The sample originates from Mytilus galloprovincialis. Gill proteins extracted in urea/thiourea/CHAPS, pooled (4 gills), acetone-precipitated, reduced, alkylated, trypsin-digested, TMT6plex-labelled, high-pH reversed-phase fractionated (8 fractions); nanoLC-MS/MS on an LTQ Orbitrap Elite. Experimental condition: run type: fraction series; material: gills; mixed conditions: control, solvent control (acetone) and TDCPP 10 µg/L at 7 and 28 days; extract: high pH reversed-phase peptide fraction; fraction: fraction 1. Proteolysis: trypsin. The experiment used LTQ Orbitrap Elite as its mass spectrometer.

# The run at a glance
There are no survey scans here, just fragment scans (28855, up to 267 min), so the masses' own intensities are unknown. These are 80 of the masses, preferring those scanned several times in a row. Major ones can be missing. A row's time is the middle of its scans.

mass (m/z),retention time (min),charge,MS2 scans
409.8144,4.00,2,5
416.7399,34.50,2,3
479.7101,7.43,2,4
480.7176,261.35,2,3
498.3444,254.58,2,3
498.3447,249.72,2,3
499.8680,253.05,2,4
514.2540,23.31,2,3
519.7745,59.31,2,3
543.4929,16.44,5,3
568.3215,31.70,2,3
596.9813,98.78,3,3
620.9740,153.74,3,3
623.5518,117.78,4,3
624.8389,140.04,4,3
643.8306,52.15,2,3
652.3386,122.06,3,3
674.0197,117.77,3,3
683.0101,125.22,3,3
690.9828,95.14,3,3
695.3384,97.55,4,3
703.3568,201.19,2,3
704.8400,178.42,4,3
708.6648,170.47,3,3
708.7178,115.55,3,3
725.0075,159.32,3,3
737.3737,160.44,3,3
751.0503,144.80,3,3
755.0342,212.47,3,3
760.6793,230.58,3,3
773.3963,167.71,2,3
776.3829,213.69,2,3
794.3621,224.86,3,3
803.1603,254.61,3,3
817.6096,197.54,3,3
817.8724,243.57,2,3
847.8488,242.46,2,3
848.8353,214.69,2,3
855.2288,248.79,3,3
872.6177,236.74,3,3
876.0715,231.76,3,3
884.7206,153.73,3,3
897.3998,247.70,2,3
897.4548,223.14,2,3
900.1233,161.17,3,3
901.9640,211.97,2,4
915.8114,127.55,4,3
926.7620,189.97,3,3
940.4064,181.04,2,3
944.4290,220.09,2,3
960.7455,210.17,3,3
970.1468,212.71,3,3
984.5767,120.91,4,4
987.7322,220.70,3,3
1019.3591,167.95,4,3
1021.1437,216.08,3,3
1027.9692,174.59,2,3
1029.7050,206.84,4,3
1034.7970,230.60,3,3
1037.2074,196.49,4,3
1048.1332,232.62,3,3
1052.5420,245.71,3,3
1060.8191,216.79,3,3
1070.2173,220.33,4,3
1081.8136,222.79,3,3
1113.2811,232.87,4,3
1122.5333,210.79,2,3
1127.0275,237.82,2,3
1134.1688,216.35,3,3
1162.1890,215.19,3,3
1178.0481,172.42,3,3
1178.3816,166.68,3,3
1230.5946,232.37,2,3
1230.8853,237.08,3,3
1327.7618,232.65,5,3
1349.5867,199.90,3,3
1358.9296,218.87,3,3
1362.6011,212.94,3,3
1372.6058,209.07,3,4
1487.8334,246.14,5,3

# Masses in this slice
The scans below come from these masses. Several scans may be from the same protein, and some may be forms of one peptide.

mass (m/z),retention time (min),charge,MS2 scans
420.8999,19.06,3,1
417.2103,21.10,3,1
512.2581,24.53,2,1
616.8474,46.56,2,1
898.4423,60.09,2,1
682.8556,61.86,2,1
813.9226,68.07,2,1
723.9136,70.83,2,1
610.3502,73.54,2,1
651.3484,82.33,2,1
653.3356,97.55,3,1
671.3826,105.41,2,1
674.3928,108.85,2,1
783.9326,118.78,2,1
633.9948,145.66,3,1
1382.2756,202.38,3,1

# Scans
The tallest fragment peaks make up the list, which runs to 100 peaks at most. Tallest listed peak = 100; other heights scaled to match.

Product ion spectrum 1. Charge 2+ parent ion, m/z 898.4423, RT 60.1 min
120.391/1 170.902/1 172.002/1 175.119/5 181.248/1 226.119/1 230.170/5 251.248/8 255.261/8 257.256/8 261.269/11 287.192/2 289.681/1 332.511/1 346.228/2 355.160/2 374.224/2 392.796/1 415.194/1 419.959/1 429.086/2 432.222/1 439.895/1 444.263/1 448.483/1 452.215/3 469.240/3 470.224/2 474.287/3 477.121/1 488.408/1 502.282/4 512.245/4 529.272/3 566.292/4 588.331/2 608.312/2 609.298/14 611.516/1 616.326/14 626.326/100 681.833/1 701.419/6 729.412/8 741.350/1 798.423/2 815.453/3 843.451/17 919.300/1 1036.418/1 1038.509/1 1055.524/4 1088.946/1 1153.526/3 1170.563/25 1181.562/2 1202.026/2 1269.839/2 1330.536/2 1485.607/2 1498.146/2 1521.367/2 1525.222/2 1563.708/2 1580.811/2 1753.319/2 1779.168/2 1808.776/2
Peptide matches:
#1 (tmt)-GSQNLNPDDPPQER [confident]
Explained peaks:
175.119 → y1
226.119 → int PQ
230.170 → tag ion
287.192 → b1
346.228 → a2
355.160 → int PQE
374.224 → b2
415.194 → y3-NH3
432.222 → y3
452.215 → int PPQE
474.287 → a3
502.282 → b3
512.245 → y4-NH3
529.272 → y4
588.331 → a4
608.312 → y5-H2O
609.298 → y5-NH3
616.326 → b4
626.326 → y5
701.419 → a5
729.412 → b5
741.350 → y6
815.453 → a6
843.451 → b6
1038.509 → b8-NH3
1055.524 → b8
1153.526 → b9-NH3
1170.563 → b9

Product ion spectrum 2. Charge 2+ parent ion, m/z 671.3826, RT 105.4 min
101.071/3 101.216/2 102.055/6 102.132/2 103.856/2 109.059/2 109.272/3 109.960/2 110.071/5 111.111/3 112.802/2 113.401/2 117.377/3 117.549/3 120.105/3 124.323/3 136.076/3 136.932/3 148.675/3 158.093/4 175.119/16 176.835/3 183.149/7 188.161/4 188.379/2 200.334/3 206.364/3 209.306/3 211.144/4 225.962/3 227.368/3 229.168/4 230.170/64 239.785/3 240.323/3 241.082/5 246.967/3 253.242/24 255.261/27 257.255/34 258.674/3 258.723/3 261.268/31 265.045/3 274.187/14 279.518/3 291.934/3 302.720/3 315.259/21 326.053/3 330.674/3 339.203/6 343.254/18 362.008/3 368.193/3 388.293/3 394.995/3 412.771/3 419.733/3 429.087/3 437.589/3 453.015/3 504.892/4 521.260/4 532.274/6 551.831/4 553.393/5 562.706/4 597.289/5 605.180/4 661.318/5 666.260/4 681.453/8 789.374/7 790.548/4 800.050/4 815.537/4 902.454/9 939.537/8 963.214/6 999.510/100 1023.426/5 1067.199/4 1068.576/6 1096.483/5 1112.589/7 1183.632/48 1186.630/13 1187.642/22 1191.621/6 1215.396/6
Peptide matches:
#1 (tmt)-LPLQEEEVR [confident]
Explained peaks:
101.071 → immonium Q
102.055 → immonium E
158.093 → y1-NH3
175.119 → y1
230.170 → tag ion
274.187 → y2
315.259 → a1
339.203 → int PLQ
343.254 → b1
532.274 → y4
553.393 → b3
597.289 → int PLQEE
661.318 → y5
681.453 → b4
789.374 → y6
902.454 → y7
939.537 → b6
999.510 → y8
1068.576 → b7

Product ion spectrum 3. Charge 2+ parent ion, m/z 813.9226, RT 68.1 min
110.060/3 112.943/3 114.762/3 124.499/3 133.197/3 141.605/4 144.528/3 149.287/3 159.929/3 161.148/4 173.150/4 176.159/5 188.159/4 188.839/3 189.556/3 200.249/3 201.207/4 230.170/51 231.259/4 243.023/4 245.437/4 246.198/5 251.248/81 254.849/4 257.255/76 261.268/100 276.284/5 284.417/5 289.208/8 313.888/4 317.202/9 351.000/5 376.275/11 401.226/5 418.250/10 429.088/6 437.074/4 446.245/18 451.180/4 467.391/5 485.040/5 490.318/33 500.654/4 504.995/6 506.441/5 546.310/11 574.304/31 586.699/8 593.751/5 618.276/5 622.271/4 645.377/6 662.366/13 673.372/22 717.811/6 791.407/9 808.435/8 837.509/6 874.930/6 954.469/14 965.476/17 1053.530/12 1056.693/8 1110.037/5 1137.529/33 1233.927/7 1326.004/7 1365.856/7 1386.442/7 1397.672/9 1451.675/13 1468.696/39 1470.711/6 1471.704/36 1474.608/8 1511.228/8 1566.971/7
Peptide matches:
#1 (tmt)-SEQVYEGDNK(tmt) [confident]
Explained peaks:
230.170 → tag ion
289.208 → a1
317.202 → b1
376.275 → y1
418.250 → a2
446.245 → b2
490.318 → y2
546.310 → a3
574.304 → b3
645.377 → a4
662.366 → y4
673.372 → b4
791.407 → y5
954.469 → y6
965.476 → b6
1053.530 → y7
1137.529 → b8

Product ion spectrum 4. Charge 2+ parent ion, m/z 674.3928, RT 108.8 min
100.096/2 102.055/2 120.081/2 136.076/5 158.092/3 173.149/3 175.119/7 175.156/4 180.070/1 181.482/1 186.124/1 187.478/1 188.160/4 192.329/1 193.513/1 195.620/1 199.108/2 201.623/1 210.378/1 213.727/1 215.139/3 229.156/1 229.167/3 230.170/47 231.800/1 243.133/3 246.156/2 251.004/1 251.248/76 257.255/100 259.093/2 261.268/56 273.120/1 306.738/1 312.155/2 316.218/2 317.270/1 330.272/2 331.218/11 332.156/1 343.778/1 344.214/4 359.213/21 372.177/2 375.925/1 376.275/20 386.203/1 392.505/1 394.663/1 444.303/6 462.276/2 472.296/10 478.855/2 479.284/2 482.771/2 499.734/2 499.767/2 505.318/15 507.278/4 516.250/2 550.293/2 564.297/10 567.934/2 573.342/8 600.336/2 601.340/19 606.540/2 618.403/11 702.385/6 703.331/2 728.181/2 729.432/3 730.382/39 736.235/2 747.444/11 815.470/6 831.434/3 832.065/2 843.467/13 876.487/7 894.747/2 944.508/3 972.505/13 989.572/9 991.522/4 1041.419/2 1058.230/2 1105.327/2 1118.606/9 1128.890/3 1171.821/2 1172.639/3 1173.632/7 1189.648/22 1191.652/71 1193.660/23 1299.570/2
Peptide matches:
#1 (tmt)-ELEELEK(tmt) [tentative]
#2 (tmt)-EIEELEK(tmt) [tentative]
I/L variants: identical fragment masses.
Explained peaks (top candidate):
102.055 → immonium E
230.170 → tag ion
331.218 → a1
359.213 → b1
372.177 → int LEE
376.275 → y1
444.303 → a2
472.296 → b2
505.318 → y2
573.342 → a3
601.340 → b3
618.403 → y3
702.385 → a4
729.432 → y4-H2O
730.382 → b4
747.444 → y4
815.470 → a5
843.467 → b5
876.487 → y5
944.508 → a6
972.505 → b6
989.572 → y6

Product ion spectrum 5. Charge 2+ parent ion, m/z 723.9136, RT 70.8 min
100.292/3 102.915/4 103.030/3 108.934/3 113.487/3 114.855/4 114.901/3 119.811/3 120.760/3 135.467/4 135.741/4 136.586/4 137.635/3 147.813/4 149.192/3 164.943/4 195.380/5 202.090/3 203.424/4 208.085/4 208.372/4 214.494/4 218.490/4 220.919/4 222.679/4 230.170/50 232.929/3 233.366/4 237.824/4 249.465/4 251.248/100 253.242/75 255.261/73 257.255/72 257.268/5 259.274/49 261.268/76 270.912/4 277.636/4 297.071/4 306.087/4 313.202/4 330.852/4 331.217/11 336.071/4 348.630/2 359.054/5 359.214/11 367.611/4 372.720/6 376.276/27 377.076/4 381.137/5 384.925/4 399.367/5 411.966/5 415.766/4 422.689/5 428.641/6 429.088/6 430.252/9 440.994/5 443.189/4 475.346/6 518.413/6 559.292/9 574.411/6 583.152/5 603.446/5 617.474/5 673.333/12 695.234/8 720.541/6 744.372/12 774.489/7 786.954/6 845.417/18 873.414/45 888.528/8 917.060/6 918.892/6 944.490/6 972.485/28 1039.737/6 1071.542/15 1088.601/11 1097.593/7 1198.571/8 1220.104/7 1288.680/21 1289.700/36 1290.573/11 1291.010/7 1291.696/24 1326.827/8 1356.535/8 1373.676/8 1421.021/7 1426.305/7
Peptide matches:
#1 (tmt)-EAENAEVVK(tmt) [confident]
Explained peaks:
230.170 → tag ion
331.217 → a1
359.214 → b1
376.276 → y1
430.252 → b2
475.346 → y2
559.292 → b3
574.411 → y3
673.333 → b4
744.372 → b5
774.489 → y5
845.417 → a6
873.414 → b6
888.528 → y6
944.490 → a7
972.485 → b7
1071.542 → b8
1088.601 → y8

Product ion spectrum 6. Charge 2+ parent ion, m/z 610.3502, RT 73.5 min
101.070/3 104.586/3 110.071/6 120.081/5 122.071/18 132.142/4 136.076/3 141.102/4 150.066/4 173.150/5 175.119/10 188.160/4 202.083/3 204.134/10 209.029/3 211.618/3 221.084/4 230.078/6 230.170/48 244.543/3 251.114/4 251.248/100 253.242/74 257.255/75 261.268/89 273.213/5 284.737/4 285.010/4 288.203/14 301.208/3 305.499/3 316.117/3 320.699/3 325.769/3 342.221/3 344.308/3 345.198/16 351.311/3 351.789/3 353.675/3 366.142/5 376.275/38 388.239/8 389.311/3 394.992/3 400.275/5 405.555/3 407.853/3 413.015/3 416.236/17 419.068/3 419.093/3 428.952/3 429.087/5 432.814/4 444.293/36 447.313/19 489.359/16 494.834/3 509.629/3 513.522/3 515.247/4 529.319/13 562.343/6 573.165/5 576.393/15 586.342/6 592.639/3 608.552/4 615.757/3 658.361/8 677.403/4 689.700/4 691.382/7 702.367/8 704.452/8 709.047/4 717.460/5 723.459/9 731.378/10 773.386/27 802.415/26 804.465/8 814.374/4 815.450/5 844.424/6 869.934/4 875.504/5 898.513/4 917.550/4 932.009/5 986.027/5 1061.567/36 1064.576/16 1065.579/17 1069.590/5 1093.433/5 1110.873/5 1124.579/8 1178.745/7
Peptide matches:
#1 (tmt)-DAIEDAK(tmt) [confident]
Explained peaks:
230.170 → tag ion
345.198 → b1
376.275 → y1
388.239 → a2
416.236 → b2
447.313 → y2
529.319 → b3
562.343 → y3
658.361 → b4
691.382 → y4
773.386 → b5
804.465 → y5
844.424 → b6
875.504 → y6

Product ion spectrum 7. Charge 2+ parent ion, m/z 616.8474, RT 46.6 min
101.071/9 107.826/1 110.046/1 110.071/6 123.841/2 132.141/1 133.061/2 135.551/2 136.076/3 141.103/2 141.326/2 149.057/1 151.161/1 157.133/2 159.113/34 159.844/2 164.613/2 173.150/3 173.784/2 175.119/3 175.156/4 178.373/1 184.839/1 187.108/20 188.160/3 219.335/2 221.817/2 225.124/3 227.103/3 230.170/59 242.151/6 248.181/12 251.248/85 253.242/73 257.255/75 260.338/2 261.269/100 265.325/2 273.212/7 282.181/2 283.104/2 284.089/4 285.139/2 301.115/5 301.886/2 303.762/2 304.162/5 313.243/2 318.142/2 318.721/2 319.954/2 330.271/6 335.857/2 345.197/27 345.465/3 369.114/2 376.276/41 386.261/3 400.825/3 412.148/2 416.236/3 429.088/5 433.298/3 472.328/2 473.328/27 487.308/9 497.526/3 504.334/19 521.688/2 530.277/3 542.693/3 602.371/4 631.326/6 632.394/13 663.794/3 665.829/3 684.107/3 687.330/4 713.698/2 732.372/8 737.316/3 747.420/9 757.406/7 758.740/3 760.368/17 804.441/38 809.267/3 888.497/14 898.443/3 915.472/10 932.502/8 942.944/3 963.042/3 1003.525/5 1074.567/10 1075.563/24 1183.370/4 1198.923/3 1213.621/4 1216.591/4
Peptide matches:
#1 (tmt)-N(deam)ANTEPK(tmt) [leaning]
Explained peaks:
230.170 → tag ion
345.197 → b1
376.276 → y1
416.236 → b2
473.328 → y2
530.277 → b3
602.371 → y3
631.326 → b4
732.372 → a5
760.368 → b5
888.497 → y6

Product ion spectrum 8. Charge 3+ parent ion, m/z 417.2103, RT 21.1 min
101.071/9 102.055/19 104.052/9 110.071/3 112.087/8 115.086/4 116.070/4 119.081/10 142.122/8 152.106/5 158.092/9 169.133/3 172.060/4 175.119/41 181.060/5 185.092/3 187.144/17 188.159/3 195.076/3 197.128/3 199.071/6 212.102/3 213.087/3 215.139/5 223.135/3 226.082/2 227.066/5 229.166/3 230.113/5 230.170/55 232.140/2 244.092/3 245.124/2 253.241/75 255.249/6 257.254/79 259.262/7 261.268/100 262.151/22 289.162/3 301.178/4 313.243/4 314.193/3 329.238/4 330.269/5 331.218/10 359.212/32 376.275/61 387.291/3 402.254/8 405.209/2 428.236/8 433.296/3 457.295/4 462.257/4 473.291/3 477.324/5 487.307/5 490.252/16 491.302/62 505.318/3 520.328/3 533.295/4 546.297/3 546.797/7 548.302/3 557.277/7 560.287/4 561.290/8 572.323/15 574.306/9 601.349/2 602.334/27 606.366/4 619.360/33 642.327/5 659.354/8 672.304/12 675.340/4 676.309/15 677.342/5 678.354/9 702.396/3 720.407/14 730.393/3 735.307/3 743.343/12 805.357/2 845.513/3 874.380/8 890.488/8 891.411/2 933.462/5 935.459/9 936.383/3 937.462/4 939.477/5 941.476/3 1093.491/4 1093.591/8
Peptide matches:
#1 (tmt)-EMADENRR [confident]
Explained peaks:
102.055 → immonium E
104.052 → immonium M
112.087 → immonium R-NH3
158.092 → y1-NH3
175.119 → y1
223.135 → y3++
230.170 → tag ion
314.193 → y2-NH3
331.218 → y2
359.212 → b1
428.236 → y3-NH3
462.257 → a2
490.252 → b2
533.295 → a3
557.277 → y4-NH3
561.290 → b3
574.306 → y4
672.304 → y5-NH3
676.309 → b4
743.343 → y6-NH3
805.357 → b5
874.380 → y7-NH3
891.411 → y7

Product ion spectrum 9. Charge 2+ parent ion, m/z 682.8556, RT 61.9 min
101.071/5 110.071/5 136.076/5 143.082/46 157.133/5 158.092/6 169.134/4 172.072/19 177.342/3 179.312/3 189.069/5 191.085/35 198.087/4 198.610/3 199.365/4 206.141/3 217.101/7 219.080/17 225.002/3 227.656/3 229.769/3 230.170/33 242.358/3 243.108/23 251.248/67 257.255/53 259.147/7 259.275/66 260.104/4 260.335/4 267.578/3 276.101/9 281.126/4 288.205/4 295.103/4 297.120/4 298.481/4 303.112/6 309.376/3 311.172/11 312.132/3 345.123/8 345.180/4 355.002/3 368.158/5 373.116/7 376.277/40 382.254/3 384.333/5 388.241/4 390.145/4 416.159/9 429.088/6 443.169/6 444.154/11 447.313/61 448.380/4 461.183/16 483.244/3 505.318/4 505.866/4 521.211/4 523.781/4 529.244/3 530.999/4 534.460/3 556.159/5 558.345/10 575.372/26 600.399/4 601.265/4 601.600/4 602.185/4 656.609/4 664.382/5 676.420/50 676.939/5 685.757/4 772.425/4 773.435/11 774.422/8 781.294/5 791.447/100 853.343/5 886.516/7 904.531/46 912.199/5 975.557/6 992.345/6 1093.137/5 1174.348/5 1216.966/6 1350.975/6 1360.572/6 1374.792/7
Peptide matches:
#1 SMGNAIDTQAK(tmt) [confident]
Explained peaks:
101.071 → immonium Q
172.072 → int GN
189.069 → int MG
191.085 → a2
219.080 → b2
230.170 → tag ion
243.108 → int GNA
276.101 → b3
303.112 → int MGN
373.116 → b4-NH3
376.277 → y1
390.145 → b4
443.169 → b5-H2O
444.154 → b5-NH3
447.313 → y2
461.183 → b5
558.345 → y3-NH3
575.372 → y3
676.420 → y4
773.435 → y5-H2O
774.422 → y5-NH3
791.447 → y5
886.516 → y6-H2O
904.531 → y6

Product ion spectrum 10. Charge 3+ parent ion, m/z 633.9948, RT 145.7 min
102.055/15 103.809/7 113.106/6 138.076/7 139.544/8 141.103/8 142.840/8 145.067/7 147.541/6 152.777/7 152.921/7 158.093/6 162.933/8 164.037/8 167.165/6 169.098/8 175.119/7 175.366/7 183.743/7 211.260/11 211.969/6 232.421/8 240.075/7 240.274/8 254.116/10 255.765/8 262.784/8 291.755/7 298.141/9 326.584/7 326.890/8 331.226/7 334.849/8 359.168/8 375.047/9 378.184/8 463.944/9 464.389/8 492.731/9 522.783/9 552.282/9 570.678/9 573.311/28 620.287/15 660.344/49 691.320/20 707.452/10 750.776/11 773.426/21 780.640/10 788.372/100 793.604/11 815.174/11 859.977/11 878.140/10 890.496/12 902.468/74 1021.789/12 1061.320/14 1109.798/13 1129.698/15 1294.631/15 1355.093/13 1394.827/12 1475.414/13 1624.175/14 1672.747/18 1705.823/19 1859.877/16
Peptide matches:
#1 (tmt)-IDDSLEPLPAEVC(cam)GR [confident]
Explained peaks:
102.055 → immonium E
158.093 → y1-NH3
175.119 → y1
298.141 → int PAE
573.311 → b3
620.287 → y5
660.344 → b4
691.320 → y6
773.426 → b5
788.372 → y7
902.468 → b6

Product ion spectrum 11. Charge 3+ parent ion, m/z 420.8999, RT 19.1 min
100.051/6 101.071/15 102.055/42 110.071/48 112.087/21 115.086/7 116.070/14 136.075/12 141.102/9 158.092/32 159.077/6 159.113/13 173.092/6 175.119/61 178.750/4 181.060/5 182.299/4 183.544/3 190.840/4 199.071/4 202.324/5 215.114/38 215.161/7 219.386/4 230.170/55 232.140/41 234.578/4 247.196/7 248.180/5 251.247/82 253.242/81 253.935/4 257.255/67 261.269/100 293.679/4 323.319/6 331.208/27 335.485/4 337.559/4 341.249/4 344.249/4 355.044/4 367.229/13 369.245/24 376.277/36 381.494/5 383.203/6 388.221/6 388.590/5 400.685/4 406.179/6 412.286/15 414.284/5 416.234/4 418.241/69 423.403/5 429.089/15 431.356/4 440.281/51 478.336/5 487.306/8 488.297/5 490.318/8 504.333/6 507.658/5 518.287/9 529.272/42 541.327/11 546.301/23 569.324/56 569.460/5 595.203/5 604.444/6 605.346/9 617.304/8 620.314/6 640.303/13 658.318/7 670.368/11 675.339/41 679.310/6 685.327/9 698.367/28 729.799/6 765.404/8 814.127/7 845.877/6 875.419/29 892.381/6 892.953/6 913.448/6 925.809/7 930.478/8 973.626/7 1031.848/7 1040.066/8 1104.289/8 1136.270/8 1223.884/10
Peptide matches:
#1 (tmt)-RAEEQSVGR [confident]
Explained peaks:
101.071 → immonium Q
102.055 → immonium E
112.087 → immonium R-NH3
158.092 → y1-NH3
175.119 → y1
215.114 → y2-NH3
230.170 → tag ion
232.140 → y2
293.679 → b3++
331.208 → y3
418.241 → y4
440.281 → b2-NH3
529.272 → y5-NH3
546.301 → y5
569.324 → b3-NH3
658.318 → y6-NH3
675.339 → y6
698.367 → b4-NH3
875.419 → y8
913.448 → b6-NH3
930.478 → b6

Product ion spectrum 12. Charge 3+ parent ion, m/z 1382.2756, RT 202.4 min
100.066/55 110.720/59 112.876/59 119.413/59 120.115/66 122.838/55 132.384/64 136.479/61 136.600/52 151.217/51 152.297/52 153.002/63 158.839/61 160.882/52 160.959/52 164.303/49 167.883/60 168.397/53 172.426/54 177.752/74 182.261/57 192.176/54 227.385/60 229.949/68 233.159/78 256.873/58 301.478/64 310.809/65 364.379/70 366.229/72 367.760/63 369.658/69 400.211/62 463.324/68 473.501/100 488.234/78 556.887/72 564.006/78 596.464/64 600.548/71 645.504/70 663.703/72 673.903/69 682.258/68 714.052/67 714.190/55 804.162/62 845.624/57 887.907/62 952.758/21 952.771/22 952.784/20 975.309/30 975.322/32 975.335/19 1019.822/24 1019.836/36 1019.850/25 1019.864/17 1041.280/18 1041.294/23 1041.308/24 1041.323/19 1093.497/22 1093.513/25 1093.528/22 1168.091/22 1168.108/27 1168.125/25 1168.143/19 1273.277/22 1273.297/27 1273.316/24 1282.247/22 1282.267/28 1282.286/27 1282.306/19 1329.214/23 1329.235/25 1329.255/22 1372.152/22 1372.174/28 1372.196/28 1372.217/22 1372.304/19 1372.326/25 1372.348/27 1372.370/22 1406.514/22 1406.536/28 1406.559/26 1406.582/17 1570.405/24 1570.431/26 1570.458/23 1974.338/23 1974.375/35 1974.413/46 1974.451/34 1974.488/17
Peptide matches: no confident match

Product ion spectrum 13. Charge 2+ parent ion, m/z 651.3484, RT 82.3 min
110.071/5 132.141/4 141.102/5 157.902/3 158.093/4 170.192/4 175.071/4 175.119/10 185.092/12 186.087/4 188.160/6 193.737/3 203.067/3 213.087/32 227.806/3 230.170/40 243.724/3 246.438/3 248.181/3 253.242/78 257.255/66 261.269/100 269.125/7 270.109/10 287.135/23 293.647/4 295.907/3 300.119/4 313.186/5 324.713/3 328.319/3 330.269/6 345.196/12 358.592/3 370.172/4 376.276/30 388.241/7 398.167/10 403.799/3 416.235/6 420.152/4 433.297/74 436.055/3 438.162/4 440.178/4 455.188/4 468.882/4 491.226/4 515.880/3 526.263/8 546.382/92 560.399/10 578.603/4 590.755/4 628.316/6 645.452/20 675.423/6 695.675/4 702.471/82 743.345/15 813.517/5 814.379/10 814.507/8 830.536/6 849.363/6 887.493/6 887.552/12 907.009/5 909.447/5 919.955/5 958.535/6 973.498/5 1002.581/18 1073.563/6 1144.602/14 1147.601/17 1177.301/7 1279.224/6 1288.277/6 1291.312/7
Peptide matches: no peptide assigned

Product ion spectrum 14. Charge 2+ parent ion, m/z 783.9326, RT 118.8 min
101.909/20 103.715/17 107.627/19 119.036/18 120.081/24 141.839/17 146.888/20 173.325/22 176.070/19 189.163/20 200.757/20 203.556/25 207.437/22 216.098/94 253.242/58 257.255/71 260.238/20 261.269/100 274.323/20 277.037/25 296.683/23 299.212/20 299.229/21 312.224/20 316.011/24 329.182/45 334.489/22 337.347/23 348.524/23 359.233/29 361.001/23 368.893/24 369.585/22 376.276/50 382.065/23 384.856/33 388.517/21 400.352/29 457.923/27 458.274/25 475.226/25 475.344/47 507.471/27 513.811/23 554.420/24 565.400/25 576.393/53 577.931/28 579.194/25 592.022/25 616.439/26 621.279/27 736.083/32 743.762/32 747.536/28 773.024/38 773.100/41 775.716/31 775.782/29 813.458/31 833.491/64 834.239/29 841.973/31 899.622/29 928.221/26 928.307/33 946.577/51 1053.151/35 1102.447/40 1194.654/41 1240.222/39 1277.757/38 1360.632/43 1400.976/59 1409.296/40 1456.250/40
Peptide matches:
#1 TNLEYIEQTVK(tmt) [confident]
Explained peaks:
216.098 → b2
329.182 → b3
376.276 → y1
475.344 → y2
576.393 → y3
833.491 → y5
946.577 → y6

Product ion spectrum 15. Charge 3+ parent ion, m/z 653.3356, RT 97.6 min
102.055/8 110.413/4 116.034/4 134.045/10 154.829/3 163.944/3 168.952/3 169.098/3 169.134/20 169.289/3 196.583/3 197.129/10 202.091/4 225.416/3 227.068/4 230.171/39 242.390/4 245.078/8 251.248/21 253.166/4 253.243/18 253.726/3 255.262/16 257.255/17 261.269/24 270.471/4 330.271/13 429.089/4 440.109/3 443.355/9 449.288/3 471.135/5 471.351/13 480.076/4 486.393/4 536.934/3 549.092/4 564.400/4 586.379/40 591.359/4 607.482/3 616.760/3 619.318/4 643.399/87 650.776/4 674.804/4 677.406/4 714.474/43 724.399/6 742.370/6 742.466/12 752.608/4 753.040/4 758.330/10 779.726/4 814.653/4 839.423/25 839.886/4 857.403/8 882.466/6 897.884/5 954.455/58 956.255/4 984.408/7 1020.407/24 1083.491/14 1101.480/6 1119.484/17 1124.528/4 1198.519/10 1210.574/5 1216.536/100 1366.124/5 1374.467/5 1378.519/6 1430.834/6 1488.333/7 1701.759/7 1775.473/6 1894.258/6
Peptide matches:
#1 K(tmt)LDGVPVIREEDDED [fairly confident]
Explained peaks:
102.055 → immonium E
116.034 → y1-H2O
134.045 → y1
230.171 → tag ion
245.078 → y2-H2O
330.271 → a1
443.355 → a2
471.351 → b2
586.379 → b3
643.399 → b4
714.474 → a5
724.399 → int PVIREE
742.466 → b5
1020.407 → y8
1101.480 → y9-H2O
1119.484 → y9
1198.519 → y10-H2O
1216.536 → y10

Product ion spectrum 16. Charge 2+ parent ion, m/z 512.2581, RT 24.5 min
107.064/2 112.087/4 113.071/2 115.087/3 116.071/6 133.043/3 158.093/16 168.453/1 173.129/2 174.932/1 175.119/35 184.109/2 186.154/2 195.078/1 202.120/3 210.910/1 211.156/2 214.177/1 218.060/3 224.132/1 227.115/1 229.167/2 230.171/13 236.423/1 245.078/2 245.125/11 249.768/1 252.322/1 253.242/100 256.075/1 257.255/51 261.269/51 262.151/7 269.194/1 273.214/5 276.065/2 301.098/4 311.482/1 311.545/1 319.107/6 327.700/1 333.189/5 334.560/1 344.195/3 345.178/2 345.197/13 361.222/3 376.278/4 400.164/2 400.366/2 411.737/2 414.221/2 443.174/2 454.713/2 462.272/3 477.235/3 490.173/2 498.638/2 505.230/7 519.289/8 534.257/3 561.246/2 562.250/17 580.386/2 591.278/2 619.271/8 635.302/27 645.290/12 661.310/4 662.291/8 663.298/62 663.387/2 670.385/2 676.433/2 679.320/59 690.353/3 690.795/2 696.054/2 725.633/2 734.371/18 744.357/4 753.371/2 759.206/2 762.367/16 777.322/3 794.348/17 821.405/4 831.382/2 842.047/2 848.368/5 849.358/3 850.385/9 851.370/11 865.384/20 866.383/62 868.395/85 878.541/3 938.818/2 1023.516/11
Peptide matches:
#1 (tmt)-DC(cam)GTVSR [confident]
Explained peaks:
112.087 → immonium R-NH3
133.043 → immonium C(cam)
158.093 → y1-NH3
175.119 → y1
230.171 → tag ion
245.125 → y2-NH3
262.151 → y2
301.098 → int C(cam)GT-H2O
319.107 → int C(cam)GT
344.195 → y3-NH3
345.178 → int GTVS
345.197 → b1
361.222 → y3
462.272 → y4
477.235 → a2
505.230 → b2
519.289 → y5
534.257 → a3
562.250 → b3
635.302 → a4
645.290 → b4-H2O
661.310 → y6-H2O
662.291 → y6-NH3
663.298 → b4
679.320 → y6
734.371 → a5
744.357 → b5-H2O
762.367 → b5
831.382 → b6-H2O
1023.516 → precursor

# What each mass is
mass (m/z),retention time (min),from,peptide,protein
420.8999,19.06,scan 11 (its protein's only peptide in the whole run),(tmt)-RAEEQSVGR,protein-tyrosine-phosphatase (A0A8B6CWI5) (rests on one peptide)
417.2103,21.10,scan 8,(tmt)-EMADENRR,RIB43A-like with coiled-coils protein 2 (A0A8B6FBZ7)
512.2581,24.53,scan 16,(tmt)-DC(cam)GTVSR,Uncharacterized protein (A0A8B6CIF8)
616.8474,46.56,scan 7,(tmt)-N(deam)ANTEPK(tmt) (uncertain),"UDP-N-acetylglucosamine diphosphorylase (A0A8B6DNN5), if the peptide is right"
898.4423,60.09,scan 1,(tmt)-GSQNLNPDDPPQER,Uncharacterized protein (A0A8B6GGX9)
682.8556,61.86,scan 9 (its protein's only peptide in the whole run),SMGNAIDTQAK(tmt),Malate dehydrogenase (Q3S892) (rests on one peptide)
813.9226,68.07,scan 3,(tmt)-SEQVYEGDNK(tmt),Aminopeptidase (A0A8B6D196)
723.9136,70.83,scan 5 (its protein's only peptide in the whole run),(tmt)-EAENAEVVK(tmt),Uncharacterized protein (A0A8B6HK15) (rests on one peptide)
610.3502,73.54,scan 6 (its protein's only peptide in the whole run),(tmt)-DAIEDAK(tmt),Nesprin-1 (A0A8B6BKF2) (rests on one peptide)
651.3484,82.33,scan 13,unassigned,-
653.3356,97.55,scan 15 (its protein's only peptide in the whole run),K(tmt)LDGVPVIREEDDED,Dynein axonemal light chain 1 (A0A8B6GI86) (rests on one peptide)
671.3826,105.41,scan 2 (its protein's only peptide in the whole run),(tmt)-LPLQEEEVR,ATPase ASNA1 homolog (A0A8B6GEY3) (rests on one peptide)
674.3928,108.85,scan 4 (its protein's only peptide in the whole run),(tmt)-ELEELEK(tmt) (I or L uncertain),Uncharacterized protein (A0A8B6CYI7) (rests on one peptide)
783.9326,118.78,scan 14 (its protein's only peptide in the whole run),TNLEYIEQTVK(tmt),C-type lectin domain family 10 member A (A0A8B6F8K4) (rests on one peptide)
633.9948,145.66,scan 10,(tmt)-IDDSLEPLPAEVC(cam)GR,UDP-N-acetylglucosamine diphosphorylase (A0A8B6DNN5)
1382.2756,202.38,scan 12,unassigned,-